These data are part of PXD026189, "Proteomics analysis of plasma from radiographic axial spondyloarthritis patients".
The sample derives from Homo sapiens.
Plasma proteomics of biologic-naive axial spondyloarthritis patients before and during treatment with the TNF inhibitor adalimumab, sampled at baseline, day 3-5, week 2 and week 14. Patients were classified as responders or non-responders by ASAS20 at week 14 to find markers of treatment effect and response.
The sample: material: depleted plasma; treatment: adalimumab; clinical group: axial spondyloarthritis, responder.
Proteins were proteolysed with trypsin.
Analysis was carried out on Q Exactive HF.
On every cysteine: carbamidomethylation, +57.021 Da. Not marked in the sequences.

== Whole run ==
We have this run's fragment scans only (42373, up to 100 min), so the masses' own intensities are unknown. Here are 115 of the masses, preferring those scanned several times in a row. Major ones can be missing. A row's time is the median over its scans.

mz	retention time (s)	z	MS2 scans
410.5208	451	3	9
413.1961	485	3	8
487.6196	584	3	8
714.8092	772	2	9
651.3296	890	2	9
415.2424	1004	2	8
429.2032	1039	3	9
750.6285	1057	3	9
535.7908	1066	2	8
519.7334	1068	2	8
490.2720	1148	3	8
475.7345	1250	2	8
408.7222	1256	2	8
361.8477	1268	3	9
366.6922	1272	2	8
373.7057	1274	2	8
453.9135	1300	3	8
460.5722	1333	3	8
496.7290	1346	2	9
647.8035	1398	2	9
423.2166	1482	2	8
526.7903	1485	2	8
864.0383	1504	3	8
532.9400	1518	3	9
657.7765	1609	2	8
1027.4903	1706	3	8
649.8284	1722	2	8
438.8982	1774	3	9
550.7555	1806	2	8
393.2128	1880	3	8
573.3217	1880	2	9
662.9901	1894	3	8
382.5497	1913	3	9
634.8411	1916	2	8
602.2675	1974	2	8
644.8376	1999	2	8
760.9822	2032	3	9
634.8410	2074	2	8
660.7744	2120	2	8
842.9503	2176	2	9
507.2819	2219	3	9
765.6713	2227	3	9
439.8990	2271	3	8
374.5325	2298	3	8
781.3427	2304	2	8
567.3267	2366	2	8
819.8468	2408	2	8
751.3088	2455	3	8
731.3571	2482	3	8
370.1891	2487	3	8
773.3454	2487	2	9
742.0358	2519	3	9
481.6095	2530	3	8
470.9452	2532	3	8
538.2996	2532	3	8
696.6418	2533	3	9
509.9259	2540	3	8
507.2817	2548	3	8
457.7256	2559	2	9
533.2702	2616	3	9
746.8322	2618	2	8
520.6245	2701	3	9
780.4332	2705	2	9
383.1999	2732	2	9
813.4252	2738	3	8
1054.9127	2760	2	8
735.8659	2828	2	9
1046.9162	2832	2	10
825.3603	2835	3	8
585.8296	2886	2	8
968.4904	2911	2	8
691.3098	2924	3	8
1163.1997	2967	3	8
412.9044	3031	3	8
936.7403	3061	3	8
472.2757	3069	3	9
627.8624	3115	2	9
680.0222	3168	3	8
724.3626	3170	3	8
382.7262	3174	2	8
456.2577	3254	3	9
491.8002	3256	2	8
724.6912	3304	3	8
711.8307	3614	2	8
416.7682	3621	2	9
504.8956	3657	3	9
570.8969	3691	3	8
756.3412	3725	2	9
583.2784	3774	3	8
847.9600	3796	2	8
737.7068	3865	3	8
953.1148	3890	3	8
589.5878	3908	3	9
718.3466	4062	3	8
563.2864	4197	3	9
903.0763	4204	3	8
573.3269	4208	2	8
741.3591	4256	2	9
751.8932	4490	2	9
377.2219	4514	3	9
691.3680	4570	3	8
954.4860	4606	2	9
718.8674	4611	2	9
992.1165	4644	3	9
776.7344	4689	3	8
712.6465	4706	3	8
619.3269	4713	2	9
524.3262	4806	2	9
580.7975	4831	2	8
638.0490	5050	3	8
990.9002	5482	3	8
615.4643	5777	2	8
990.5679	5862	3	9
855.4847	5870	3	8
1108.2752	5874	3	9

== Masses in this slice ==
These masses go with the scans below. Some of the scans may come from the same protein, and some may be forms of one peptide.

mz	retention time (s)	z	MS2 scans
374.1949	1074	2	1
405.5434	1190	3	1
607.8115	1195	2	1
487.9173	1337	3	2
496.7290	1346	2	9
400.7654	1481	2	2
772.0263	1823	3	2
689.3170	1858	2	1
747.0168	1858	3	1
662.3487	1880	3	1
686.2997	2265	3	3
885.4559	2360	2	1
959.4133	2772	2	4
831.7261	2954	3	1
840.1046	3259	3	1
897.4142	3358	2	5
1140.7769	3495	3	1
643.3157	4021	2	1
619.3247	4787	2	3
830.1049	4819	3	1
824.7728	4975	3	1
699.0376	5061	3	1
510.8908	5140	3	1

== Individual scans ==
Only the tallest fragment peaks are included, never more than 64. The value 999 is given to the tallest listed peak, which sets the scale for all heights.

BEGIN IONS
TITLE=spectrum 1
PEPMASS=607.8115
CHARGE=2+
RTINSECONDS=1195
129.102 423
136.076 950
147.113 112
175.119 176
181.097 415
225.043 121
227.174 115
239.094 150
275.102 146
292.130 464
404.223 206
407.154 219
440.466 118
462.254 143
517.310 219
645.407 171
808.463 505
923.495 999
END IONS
Assignment: YQDYKITQR
Estimated confidence: confident
Lower-ranked matches: -
From: Plasma kallikrein (KLKB1, P03952)
Marked peaks: y1 at 175.119, y3 at 404.223, y4 at 517.310, y5 at 645.407, y6 at 808.463, y7 at 923.495, y7++ at 462.254, b2 at 292.130, b3 at 407.154, b2-NH3 at 275.102, imm Y at 136.076

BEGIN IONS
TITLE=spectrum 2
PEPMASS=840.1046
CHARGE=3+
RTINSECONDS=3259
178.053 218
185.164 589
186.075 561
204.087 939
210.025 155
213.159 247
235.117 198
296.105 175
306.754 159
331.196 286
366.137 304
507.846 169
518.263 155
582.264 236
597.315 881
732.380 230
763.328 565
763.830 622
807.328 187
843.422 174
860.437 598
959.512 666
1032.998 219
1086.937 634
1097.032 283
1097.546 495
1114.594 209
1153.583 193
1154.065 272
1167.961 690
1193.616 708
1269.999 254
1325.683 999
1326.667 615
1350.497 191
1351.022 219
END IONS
Assignment: VILGAHQEVNLEPHVQEIEVSR and a sodium ion in place of a proton (+21.982 Da), position not fixed by the fragments
Estimated confidence: tentative
Lower-ranked matches: -
From: Plasminogen (PLG, P00747), if the peptide is right
Marked peaks: y6 at 732.380, y7 at 860.437, y8 at 959.512, y10 at 1193.616, y10++ at 597.315, y17++ at 1032.998, y19++ at 1097.032, y20++ at 1153.583, b2 at 213.159, b12 at 1325.683, y7-NH3 at 843.422, a2 at 185.164, internal-PH at 235.117

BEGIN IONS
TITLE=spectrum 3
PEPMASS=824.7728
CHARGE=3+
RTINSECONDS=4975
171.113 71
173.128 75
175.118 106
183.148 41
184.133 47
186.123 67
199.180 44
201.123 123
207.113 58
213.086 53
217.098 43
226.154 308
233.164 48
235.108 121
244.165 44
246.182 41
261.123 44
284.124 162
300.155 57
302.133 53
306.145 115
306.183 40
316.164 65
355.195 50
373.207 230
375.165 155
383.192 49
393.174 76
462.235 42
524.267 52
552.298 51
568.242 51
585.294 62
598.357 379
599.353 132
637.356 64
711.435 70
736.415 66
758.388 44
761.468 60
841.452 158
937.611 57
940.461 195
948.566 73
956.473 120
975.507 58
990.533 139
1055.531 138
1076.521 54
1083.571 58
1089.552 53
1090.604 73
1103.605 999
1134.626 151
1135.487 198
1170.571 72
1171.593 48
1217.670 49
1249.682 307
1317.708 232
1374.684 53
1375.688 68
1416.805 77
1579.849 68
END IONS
Assignment: SAFSVGLETYVTIPNMPIRFTK picked at isotope +1
Estimated confidence: fairly confident
Lower-ranked matches: -
From: Adiponectin (ADIPOQ, Q15848)
Marked peaks: y6 at 761.468, y9 at 1103.605, y9++ at 552.298, y11 at 1317.708, y12 at 1416.805, y13 at 1579.849, y17++ at 990.533, y19++ at 1083.571, b3 at 306.145, b4 at 393.174, b4-H2O at 375.165, internal-GLE at 300.155

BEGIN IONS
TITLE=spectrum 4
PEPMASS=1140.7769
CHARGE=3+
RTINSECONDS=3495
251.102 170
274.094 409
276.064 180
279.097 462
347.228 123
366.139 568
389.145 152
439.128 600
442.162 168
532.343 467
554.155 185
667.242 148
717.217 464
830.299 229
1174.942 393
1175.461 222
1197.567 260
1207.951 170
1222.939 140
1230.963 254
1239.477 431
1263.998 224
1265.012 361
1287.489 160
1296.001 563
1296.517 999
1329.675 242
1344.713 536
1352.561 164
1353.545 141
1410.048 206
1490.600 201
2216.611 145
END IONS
Assignment: YDYCDILECEEECM(+15.99)HCSGENYDGKISK
Estimated confidence: fairly confident
Lower-ranked matches: -
From: Plasminogen (PLG, P00747)
Marked peaks: y3 at 347.228, y5 at 532.343, y11 at 1197.567, y19++ at 1174.942, y20++ at 1239.477, y21++ at 1296.001, y22++ at 1352.561, y23++ at 1410.048, b2 at 279.097, b3 at 442.162, b5 at 717.217, b6 at 830.299, y20-NH3++ at 1230.963, y21-NH3++ at 1287.489, a2 at 251.102, internal-CD at 276.064, internal-CDI at 389.145, internal-DYC at 439.128, internal-DYCD at 554.155

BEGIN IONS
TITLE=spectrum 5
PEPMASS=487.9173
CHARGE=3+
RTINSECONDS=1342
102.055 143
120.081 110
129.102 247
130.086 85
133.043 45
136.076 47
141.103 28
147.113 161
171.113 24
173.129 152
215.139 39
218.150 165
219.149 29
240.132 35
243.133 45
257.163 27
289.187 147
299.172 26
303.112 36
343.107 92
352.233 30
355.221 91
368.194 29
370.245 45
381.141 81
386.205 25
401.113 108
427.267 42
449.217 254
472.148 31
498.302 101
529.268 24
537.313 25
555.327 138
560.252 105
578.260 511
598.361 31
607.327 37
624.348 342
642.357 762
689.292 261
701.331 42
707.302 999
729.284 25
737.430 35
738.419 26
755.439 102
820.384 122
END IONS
Assignment: KQLGAGSIEECAAK
Estimated confidence: confident
Lower-ranked matches: -
From: Plasminogen (PLG, P00747)
Marked peaks: y1 at 147.113, y2 at 218.150, y3 at 289.187, y4 at 449.217, y5 at 578.260, y6 at 707.302, y7 at 820.384, b2 at 257.163, b3 at 370.245, b4 at 427.267, b5 at 498.302, b6 at 555.327, b7 at 642.357, b8 at 755.439, y1-H2O at 129.102, y1-NH3 at 130.086, y5-H2O at 560.252, y6-H2O at 689.292, b2-NH3 at 240.132, b2-H2O++ at 120.081, b3-H2O at 352.233, b6-H2O at 537.313, b7-H2O at 624.348, b8-H2O at 737.430, b8-NH3 at 738.419, internal-LG at 171.113, internal-IE-CO at 215.139, internal-IE at 243.133, internal-QLG at 299.172, internal-CAA at 303.112, imm E at 102.055, imm C(cam) at 133.043

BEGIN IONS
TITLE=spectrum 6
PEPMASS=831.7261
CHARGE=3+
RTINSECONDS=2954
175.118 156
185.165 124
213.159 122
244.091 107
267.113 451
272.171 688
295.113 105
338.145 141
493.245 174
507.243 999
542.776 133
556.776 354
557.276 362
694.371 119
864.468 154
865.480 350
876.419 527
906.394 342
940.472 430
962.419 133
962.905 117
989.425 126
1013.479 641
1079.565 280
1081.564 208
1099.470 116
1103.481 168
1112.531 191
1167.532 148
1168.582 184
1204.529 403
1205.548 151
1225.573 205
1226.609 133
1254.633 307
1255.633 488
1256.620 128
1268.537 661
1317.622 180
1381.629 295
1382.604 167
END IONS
Assignment: DQTIRFDHVITNM(+15.99)NNNYEPR
Estimated confidence: fairly confident
Lower-ranked matches: -
From: Complement C1q subcomponent subunit B (C1QB, P02746)
Marked peaks: y1 at 175.118, y2 at 272.171, y7 at 906.394, y10 at 1268.537, y11 at 1381.629, b2 at 244.091, b7 at 876.419, b8 at 1013.479, b8++ at 507.243, b9 at 1112.531, b9++ at 556.776, y9-CH4SO at 1103.481, y10-CH4SO at 1204.529, y11-CH4SO at 1317.622, internal-VI-CO at 185.165, internal-VI at 213.159, b9++ 13C at 557.276

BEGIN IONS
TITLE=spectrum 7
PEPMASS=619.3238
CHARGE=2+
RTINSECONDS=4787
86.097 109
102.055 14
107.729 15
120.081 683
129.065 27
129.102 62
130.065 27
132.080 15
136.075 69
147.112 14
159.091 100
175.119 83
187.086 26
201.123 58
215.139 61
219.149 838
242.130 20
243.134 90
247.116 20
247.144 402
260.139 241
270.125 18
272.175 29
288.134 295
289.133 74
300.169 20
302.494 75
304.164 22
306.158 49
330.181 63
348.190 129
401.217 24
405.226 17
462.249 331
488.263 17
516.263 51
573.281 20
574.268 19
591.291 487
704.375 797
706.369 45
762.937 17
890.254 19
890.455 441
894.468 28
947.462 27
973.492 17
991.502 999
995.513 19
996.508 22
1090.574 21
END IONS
Assignment: FVTWIEGVMR
Estimated confidence: confident
Lower-ranked matches: -
From: Plasminogen (PLG, P00747)
Marked peaks: y1 at 175.119, y2 at 306.158, y3 at 405.226, y4 at 462.249, y5 at 591.291, y6 at 704.375, y7 at 890.455, y8 at 991.502, y9 at 1090.574, b2 at 247.144, b3 at 348.190, y2-NH3 at 289.133, y5-H2O at 573.281, y5-NH3 at 574.268, y8-H2O at 973.492, b3-H2O at 330.181, b4-H2O at 516.263, a2 at 219.149, internal-VT at 201.123, internal-IE-CO at 215.139, internal-IE at 243.134, internal-TW-CO at 260.139, internal-TW-H2O at 270.125, internal-WI-CO at 272.175, internal-TW at 288.134, internal-WI at 300.169, internal-TWI at 401.217, imm L/I at 86.097, imm E at 102.055, imm F at 120.081, imm W at 159.091

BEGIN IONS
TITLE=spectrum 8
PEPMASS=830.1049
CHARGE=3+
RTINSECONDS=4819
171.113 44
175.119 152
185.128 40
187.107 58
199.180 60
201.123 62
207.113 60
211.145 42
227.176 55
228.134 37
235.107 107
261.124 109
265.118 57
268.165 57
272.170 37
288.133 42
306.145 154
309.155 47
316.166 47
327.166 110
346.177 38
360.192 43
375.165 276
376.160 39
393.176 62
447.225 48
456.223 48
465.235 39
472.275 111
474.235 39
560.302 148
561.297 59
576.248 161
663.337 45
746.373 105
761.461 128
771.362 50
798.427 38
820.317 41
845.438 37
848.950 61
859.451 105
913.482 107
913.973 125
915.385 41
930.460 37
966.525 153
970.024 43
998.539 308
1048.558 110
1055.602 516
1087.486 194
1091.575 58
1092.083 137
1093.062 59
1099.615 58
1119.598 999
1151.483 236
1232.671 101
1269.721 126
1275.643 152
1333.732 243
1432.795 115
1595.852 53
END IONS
Assignment: SAFSVGLETYVTIPNM(+15.99)PIRFTK picked at isotope +1
Estimated confidence: fairly confident
Lower-ranked matches: -
From: Adiponectin (ADIPOQ, Q15848)
Marked peaks: y6 at 761.461, y9 at 1119.598, y9++ at 560.302, y10 at 1232.671, y11 at 1333.732, y12 at 1432.795, y13 at 1595.852, y13++ at 798.427, y14++ at 848.950, y15++ at 913.482, y16++ at 970.024, y17++ at 998.539, y19++ at 1091.575, b3 at 306.145, b4 at 393.176, y9-CH4SO at 1055.602, y11-CH4SO at 1269.721, y17-CH4SO++ at 966.525, b3-H2O at 288.133, b4-H2O at 375.165, b5-H2O at 474.235, internal-GL at 171.113, internal-SV at 187.107, internal-VT at 201.123, internal-FS-CO at 207.113, internal-IP at 211.145, internal-FS at 235.107, internal-TY at 265.118, internal-TYVT at 465.235, y19++ 13C at 1092.083

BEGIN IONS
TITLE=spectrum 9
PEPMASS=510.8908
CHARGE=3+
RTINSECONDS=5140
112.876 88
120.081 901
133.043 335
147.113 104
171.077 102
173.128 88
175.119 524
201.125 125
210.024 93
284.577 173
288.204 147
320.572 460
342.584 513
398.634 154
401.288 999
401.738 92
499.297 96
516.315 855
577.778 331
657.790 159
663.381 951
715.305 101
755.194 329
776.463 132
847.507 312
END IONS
Assignment: TDCPGDALFDLLR + a calcium ion in place of two protons (+37.947 Da) (site open)
Estimated confidence: fairly confident
Lower-ranked matches: -
From: N-acetylmuramoyl-L-alanine amidase (PGLYRP2, Q96PD5)
Marked peaks: y1 at 175.119, y2 at 288.204, y3 at 401.288, y4 at 516.315, y5 at 663.381, y6 at 776.463, y7 at 847.507, y10++ at 577.778, y11++ at 657.790, y12++ at 715.305, b7 at 755.194, y4-NH3 at 499.297, imm F at 120.081, imm C(cam) at 133.043

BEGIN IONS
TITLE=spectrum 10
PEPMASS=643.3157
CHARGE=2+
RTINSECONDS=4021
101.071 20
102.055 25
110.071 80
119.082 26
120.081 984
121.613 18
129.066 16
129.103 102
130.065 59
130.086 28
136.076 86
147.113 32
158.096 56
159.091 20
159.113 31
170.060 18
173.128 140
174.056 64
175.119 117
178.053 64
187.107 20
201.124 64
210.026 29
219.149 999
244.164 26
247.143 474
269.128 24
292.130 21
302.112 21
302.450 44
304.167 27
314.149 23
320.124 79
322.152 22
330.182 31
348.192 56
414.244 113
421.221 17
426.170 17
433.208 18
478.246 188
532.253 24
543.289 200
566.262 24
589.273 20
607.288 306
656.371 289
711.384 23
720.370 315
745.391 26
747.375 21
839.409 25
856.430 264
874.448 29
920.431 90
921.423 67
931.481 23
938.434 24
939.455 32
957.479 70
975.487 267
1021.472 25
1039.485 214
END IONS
Relative to scan 7, this peptide measures about 47.98 Da heavier. Recurring here: that scan's b2, b3 and y1. Shifted by that mass: scan 7's y7 to 938.434, y8 to 1039.485.
Assignment: FVTW(+31.99)IEGVM(+15.99)R
Estimated confidence: fairly confident
Lower-ranked matches: -
From: Plasminogen (PLG, P00747)
Marked peaks: y1 at 175.119, y2 at 322.152, y3 at 421.221, y4 at 478.246, y5 at 607.288, y6 at 720.370, y7 at 938.434, y8 at 1039.485, b2 at 247.143, b3 at 348.192, b4 at 566.262, y1-NH3 at 158.096, y4-CH4SO at 414.244, y5-CH4SO at 543.289, y5-H2O at 589.273, y6-CH4SO at 656.371, y7-H2O at 920.431, y7-NH3 at 921.423, y8-CH4SO at 975.487, y8-H2O at 1021.472, b3-H2O at 330.182, a2 at 219.149, internal-VT-CO at 173.128, internal-VT at 201.124, internal-TW(+31.99)-CO at 292.130, internal-TW(+31.99)-H2O at 302.112, internal-TW(+31.99) at 320.124, internal-TW(+31.99)I at 433.208, imm E at 102.055, imm F at 120.081, imm W at 159.091

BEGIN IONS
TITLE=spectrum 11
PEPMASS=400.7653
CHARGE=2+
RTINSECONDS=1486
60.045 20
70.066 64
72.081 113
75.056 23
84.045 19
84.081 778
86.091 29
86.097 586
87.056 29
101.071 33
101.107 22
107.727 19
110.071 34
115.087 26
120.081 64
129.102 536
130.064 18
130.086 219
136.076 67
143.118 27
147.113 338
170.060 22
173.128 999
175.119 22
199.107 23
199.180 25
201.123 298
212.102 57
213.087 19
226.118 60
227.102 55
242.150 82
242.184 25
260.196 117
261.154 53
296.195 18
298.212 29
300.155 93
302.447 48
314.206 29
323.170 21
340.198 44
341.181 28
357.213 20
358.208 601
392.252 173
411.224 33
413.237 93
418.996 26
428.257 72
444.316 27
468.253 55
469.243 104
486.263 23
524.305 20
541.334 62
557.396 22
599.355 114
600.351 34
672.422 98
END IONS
Assignment: KDIALLK
Estimated confidence: confident
Lower-ranked matches: -
From: Plasminogen (PLG, P00747) (or a close relative)
Marked peaks: y1 at 147.113, y2 at 260.196, y4 at 444.316, y5 at 557.396, y6 at 672.422, b3 at 357.213, b5 at 541.334, y1-H2O at 129.102, y1-NH3 at 130.086, y2-H2O at 242.184, b2-H2O at 226.118, b2-NH3 at 227.102, b4-NH3 at 411.224, b5-NH3 at 524.305, a1 at 101.107, p-NH3++ at 392.252, internal-IAL at 298.212, internal-DIA at 300.155, internal-DIAL at 413.237, imm K-NH3 at 84.081, imm L/I at 86.097

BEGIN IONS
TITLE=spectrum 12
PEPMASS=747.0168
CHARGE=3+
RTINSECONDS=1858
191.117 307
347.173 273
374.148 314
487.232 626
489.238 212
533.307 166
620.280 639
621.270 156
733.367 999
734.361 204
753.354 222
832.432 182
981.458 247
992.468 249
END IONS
Assignment: AFQYHSKEQQCVIMAENR
Estimated confidence: fairly confident
Lower-ranked matches: -
From: Plasminogen (PLG, P00747) (or a close relative)
Marked peaks: y4 at 489.238, y5 at 620.280, y6 at 733.367, y7 at 832.432, y8 at 992.468, y12++ at 753.354, b3 at 347.173, b8-H2O++ at 487.232, a2 at 191.117

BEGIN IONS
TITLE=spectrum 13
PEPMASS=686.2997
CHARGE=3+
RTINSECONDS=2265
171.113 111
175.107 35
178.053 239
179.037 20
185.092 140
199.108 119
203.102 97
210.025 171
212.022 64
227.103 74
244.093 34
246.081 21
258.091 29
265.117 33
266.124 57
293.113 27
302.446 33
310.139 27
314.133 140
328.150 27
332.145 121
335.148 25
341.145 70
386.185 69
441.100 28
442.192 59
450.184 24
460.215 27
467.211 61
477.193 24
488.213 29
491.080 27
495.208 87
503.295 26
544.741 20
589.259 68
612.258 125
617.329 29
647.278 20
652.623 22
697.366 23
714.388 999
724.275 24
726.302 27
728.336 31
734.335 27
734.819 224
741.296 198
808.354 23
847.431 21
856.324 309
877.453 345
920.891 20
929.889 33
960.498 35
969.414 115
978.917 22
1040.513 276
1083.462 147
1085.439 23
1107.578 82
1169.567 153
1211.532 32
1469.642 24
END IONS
Assignment: TPENFPCKNLDENYCR
Estimated confidence: confident
Lower-ranked matches: -
From: Plasminogen (PLG, P00747)
Marked peaks: y2 at 335.148, y4 at 612.258, y5 at 741.296, y6 at 856.324, y7 at 969.414, y8 at 1083.462, y9 at 1211.532, y11++ at 734.819, y12++ at 808.354, y14++ at 929.889, b2 at 199.108, b3 at 328.150, b4 at 442.192, b5 at 589.259, b9++ at 544.741, y5-NH3 at 724.275, y11-NH3++ at 726.302, y14-H2O++ at 920.891, b3-H2O at 310.139, a2 at 171.113, internal-PEN at 341.145, internal-PCK at 386.185, internal-PENF at 488.213, internal-PCKNLD at 728.336

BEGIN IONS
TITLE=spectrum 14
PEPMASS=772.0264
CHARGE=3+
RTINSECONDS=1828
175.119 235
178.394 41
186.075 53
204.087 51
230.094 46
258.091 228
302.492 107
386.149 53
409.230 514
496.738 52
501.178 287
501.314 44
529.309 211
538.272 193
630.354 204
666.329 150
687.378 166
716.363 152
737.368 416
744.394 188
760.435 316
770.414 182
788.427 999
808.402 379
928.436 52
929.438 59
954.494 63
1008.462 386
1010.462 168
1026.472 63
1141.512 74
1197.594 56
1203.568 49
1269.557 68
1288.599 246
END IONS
Assignment: RATTVTGTPCQDW(+31.99)AAQEPHR
Estimated confidence: fairly confident
Lower-ranked matches: -
From: Plasminogen (PLG, P00747)
Marked peaks: y1 at 175.119, y3 at 409.230, y4 at 538.272, y5 at 666.329, y6 at 737.368, y7 at 808.402, y8 at 1026.472, y9 at 1141.512, y10 at 1269.557, b5 at 529.309, b6 at 630.354, b7 at 687.378, b8 at 788.427, b12 at 1288.599, y8-H2O at 1008.462, b8-H2O at 770.414, a5 at 501.314, a8 at 760.435, internal-PC-CO at 230.094, internal-PC at 258.091, internal-PCQ at 386.149, internal-PCQD at 501.178

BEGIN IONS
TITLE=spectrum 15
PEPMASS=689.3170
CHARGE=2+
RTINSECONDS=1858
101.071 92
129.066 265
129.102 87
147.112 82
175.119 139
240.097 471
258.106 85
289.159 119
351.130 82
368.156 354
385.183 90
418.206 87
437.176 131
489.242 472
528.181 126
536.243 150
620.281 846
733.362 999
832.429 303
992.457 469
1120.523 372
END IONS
Relative to scan 12, this peptide measures about 861.41 Da lighter. Shared peaks include that scan's y4, y5, y6, y7 and y8.
Assignment: EQQCVIMAENR
Estimated confidence: confident
Lower-ranked matches: -
From: Plasminogen (PLG, P00747) (or a close relative)
Marked peaks: y1 at 175.119, y2 at 289.159, y3 at 418.206, y4 at 489.242, y5 at 620.281, y6 at 733.362, y7 at 832.429, y8 at 992.457, y9 at 1120.523, b2 at 258.106, b2-H2O at 240.097, b3-H2O at 368.156, b4-H2O at 528.181, imm Q at 101.071

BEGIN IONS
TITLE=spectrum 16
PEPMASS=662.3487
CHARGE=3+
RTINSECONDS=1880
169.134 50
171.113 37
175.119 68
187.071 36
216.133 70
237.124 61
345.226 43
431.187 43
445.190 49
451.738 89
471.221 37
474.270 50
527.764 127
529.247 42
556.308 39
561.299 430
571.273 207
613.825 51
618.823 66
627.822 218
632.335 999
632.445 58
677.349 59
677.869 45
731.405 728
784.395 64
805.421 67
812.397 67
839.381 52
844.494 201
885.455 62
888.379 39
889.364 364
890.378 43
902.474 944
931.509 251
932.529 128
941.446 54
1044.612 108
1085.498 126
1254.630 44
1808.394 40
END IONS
Assignment: SKSKDHEELSLVASEAVR
Estimated confidence: confident
Lower-ranked matches: -
From: Carboxypeptidase B2 (CPB2, Q96IY4)
Marked peaks: y1 at 175.119, y3 at 345.226, y4 at 474.270, y5 at 561.299, y6 at 632.335, y7 at 731.405, y8 at 844.494, y9 at 931.509, y10 at 1044.612, y16++ at 885.455, b2 at 216.133, b7 at 812.397, b8 at 941.446, b8++ at 471.221, b9++ at 527.764, b10++ at 571.273, b11 at 1254.630, b11++ at 627.822, b12++ at 677.349, b11-H2O++ at 618.823, a7 at 784.395, internal-VA at 171.113

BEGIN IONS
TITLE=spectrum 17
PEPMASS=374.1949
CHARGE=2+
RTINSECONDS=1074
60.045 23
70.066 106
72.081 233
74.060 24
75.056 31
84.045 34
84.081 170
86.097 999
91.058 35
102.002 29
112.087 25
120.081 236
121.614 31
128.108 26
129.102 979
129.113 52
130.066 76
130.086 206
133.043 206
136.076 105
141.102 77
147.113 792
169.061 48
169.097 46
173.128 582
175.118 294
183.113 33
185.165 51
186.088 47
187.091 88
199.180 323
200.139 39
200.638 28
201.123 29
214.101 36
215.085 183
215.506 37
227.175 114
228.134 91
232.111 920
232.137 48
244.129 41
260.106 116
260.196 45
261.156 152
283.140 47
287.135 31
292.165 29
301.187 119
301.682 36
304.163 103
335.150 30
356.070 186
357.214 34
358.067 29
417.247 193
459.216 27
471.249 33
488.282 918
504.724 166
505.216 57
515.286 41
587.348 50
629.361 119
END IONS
Assignment: CVGGNLK
Estimated confidence: fairly confident
Lower-ranked matches: -
From: Leucine-rich repeat-containing protein 31 (LRRC31, Q6UY01)
Marked peaks: y1 at 147.113, y2 at 260.196, y5 at 488.282, y6 at 587.348, b2 at 260.106, y1-H2O at 129.102, y1-NH3 at 130.086, y3-NH3 at 357.214, a1 at 133.043, a2 at 232.111, internal-NL-CO at 200.139, internal-NL at 228.134, imm V at 72.081, imm K-NH3 at 84.081, imm L/I at 86.097

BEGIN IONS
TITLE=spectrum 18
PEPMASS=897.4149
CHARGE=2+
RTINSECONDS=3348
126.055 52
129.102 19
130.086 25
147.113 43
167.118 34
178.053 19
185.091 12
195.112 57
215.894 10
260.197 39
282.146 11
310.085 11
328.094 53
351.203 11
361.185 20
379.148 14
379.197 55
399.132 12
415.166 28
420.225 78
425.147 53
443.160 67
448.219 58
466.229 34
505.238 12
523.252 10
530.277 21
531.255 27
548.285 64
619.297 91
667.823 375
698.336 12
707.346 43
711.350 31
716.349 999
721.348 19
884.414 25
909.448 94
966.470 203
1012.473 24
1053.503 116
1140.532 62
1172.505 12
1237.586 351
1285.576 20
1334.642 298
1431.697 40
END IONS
Assignment: CTTPPPSSGPTYQCLK
Estimated confidence: confident
Lower-ranked matches: -
From: Plasminogen (PLG, P00747)
Marked peaks: y1 at 147.113, y2 at 260.197, y3 at 420.225, y4 at 548.285, y5 at 711.350, y7 at 909.448, y8 at 966.470, y9 at 1053.503, y10 at 1140.532, y11 at 1237.586, y11++ at 619.297, y12 at 1334.642, y12++ at 667.823, y13 at 1431.697, y13++ at 716.349, y1-H2O at 129.102, y1-NH3 at 130.086, y4-H2O at 530.277, y4-NH3 at 531.255, y13-H2O++ at 707.346, internal-PP-CO at 167.118, internal-PS at 185.091, internal-PP at 195.112, internal-PPS at 282.146, internal-PPPS at 379.197, internal-PPPSS at 466.229, internal-PPPSSG at 523.252

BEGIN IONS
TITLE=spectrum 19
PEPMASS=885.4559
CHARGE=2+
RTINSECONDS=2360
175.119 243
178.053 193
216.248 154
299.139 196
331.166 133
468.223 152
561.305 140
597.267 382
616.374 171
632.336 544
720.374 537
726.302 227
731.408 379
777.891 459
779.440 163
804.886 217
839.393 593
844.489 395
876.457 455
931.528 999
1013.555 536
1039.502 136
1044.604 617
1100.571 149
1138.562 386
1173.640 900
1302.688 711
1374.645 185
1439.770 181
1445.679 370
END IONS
Against scan 16, the neutral mass is about 215.13 Da lighter. Recurring here: that scan's y1, y5, y6, y7, y8, y9 and y10. Shifted by that mass, divided by the ion's charge: scan 16's b7 to 597.267 (b5 here), b8 to 726.302 (b6 here), b11 to 1039.502 (b9 here), y16++ to 777.891 (y14++ here).
Assignment: SKDHEELSLVASEAVR
Estimated confidence: confident
Lower-ranked matches: -
From: Carboxypeptidase B2 (CPB2, Q96IY4)
Marked peaks: y1 at 175.119, y5 at 561.305, y6 at 632.336, y7 at 731.408, y8 at 844.489, y9 at 931.528, y10 at 1044.604, y11 at 1173.640, y12 at 1302.688, y13 at 1439.770, y13++ at 720.374, y14++ at 777.891, b3 at 331.166, b4 at 468.223, b5 at 597.267, b6 at 726.302, b7 at 839.393, b9 at 1039.502, b10 at 1138.562, p-H2O++ at 876.457

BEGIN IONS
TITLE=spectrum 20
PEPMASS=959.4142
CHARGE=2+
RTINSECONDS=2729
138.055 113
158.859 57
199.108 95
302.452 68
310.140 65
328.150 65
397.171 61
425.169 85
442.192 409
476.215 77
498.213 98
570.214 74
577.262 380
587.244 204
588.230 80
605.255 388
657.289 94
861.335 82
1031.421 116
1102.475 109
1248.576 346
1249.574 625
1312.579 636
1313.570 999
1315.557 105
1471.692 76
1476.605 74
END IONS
Assignment: TPENYPNAGLTM(+15.99)N(+0.98)YCR
Estimated confidence: fairly confident
Lower-ranked matches: -
From: Plasminogen (PLG, P00747)
Marked peaks: y3 at 498.213, y6 at 861.335, y8 at 1031.421, y9 at 1102.475, y11 at 1313.570, y11++ at 657.289, y12 at 1476.605, b2 at 199.108, b3 at 328.150, b4 at 442.192, b5 at 605.255, b3-H2O at 310.140, b4-NH3 at 425.169, b5-H2O at 587.244, b5-NH3 at 588.230, a5 at 577.262

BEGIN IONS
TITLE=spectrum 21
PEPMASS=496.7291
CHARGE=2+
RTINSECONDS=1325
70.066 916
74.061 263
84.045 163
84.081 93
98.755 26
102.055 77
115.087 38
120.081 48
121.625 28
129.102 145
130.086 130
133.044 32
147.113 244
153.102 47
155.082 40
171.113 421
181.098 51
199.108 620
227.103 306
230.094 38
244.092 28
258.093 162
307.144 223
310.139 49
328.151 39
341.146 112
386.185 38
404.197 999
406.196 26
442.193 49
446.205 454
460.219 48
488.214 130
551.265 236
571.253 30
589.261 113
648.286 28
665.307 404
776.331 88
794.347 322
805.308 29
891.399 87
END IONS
Against scan 13, the neutral mass is about 1064.43 Da lighter. Shared peaks include that scan's b2, b3, b4 and b5.
Assignment: TPENFPCK
Estimated confidence: confident
Lower-ranked matches: -
From: Plasminogen (PLG, P00747)
Marked peaks: y1 at 147.113, y2 at 307.144, y3 at 404.197, y4 at 551.265, y5 at 665.307, y6 at 794.347, y7 at 891.399, y7++ at 446.205, b2 at 199.108, b3 at 328.151, b4 at 442.193, b5 at 589.261, y1-H2O at 129.102, y1-NH3 at 130.086, y3-H2O at 386.185, y5-NH3 at 648.286, b2-H2O at 181.098, b3-H2O at 310.139, b5-H2O at 571.253, a1 at 74.061, a2 at 171.113, p-NH3++ at 488.214, internal-PE at 227.103, internal-PC-CO at 230.094, internal-EN at 244.092, internal-PC at 258.093, internal-PEN at 341.146, imm P at 70.066, imm E-H2O at 84.045, imm K-NH3 at 84.081, imm E at 102.055, imm F at 120.081, imm C(cam) at 133.044

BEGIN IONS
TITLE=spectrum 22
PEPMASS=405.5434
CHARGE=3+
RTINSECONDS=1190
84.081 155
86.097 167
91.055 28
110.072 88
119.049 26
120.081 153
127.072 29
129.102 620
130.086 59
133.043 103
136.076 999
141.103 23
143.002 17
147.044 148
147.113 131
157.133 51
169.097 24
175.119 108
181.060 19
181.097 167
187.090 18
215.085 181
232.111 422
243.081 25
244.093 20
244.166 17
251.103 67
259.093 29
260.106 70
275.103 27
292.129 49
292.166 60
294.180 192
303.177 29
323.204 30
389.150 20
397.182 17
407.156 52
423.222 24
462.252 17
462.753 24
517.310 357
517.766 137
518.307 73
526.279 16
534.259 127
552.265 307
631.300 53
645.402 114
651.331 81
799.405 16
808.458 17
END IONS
The same neutral mass as scan 1, in a different charge state and at about the same time. The peaks in common include that scan's b2, b3, y1, y4, y5, y6 and y7++.
Assignment: YQDYKITQR
Estimated confidence: confident
Lower-ranked matches: -
From: Plasma kallikrein (KLKB1, P03952)
Marked peaks: y1 at 175.119, y2 at 303.177, y4 at 517.310, y5 at 645.402, y5++ at 323.204, y6 at 808.458, y7++ at 462.252, y8++ at 526.279, b2 at 292.129, b3 at 407.156, y8-NH3++ at 517.766, b2-NH3 at 275.103, b3-H2O at 389.150, imm K-NH3 at 84.081, imm L/I at 86.097, imm Y at 136.076

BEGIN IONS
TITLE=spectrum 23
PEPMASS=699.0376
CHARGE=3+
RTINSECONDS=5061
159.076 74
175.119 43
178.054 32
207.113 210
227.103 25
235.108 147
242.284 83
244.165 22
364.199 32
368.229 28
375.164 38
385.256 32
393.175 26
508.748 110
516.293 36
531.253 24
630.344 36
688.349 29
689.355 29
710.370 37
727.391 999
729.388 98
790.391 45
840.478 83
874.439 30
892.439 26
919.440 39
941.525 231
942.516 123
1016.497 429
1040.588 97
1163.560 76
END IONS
Assignment: SAFSVGLETYVTIPNMPIR
Estimated confidence: confident
Lower-ranked matches: -
From: Adiponectin (ADIPOQ, Q15848)
Marked peaks: y1 at 175.119, y3 at 385.256, y4 at 516.293, y5 at 630.344, y6 at 727.391, y6++ at 364.199, y7 at 840.478, y8 at 941.525, y9 at 1040.588, b2 at 159.076, b4 at 393.175, b9 at 892.439, y3-NH3 at 368.229, y6-NH3 at 710.370, b4-H2O at 375.164, b6-H2O at 531.253, b9-H2O at 874.439, internal-FS-CO at 207.113, internal-FS at 235.108

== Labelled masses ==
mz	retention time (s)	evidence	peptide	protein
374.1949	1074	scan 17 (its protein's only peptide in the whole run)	CVGGNLK	LRRC31 (rests on one peptide)
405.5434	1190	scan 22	YQDYKITQR	KLKB1
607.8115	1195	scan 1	YQDYKITQR	KLKB1
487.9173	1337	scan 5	KQLGAGSIEECAAK	PLG
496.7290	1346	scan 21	TPENFPCK	PLG
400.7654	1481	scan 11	KDIALLK	PLG (or a close relative)
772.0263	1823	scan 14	RATTVTGTPCQDW(+31.99)AAQEPHR	PLG
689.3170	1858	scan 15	EQQCVIMAENR	PLG (or a close relative)
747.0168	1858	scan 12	AFQYHSKEQQCVIMAENR	PLG (or a close relative)
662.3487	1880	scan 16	SKSKDHEELSLVASEAVR	CPB2
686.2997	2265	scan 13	TPENFPCKNLDENYCR	PLG
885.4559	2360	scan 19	SKDHEELSLVASEAVR	CPB2
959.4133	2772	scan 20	TPENYPNAGLTM(+15.99)N(+0.98)YCR	PLG
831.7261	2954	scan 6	DQTIRFDHVITNM(+15.99)NNNYEPR	C1QB
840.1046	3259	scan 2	VILGAHQEVNLEPHVQEIEVSR with a sodium ion in place of a proton (+21.982 Da) (unlocalised) (only a guess)	PLG, if the peptide is right
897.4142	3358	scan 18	CTTPPPSSGPTYQCLK	PLG
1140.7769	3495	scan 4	YDYCDILECEEECM(+15.99)HCSGENYDGKISK	PLG
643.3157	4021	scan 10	FVTW(+31.99)IEGVM(+15.99)R	PLG
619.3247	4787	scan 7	FVTWIEGVMR	PLG
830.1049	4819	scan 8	SAFSVGLETYVTIPNM(+15.99)PIRFTK picked at isotope +1	ADIPOQ
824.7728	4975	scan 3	SAFSVGLETYVTIPNMPIRFTK picked at isotope +1	ADIPOQ
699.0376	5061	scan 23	SAFSVGLETYVTIPNMPIR	ADIPOQ
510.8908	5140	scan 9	TDCPGDALFDLLR + a calcium ion in place of two protons (+37.947 Da) (site open)	PGLYRP2

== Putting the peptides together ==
- Scans 3, 8 and 23: 2 peptides of Adiponectin (ADIPOQ, Q15848). These scans cover residues 113-134 of its 244 residues.
- Scans 4, 5, 7, 10, 11, 12, 13, 14, 15, 18, 20 and 21: 11 peptides of Plasminogen (PLG, P00747). These scans cover residues 39-52, 63-80, 173-199, 262-277, 310-325, 412-427, 493-512, 664-670 and 799-808 of its 810 residues. 3 of the peptides could also come from a close relative. Scan 2 may belong here too.
- Scans 16 and 19: 2 peptides of Carboxypeptidase B2 (CPB2, Q96IY4). These scans cover residues 325-342 of its 423 residues.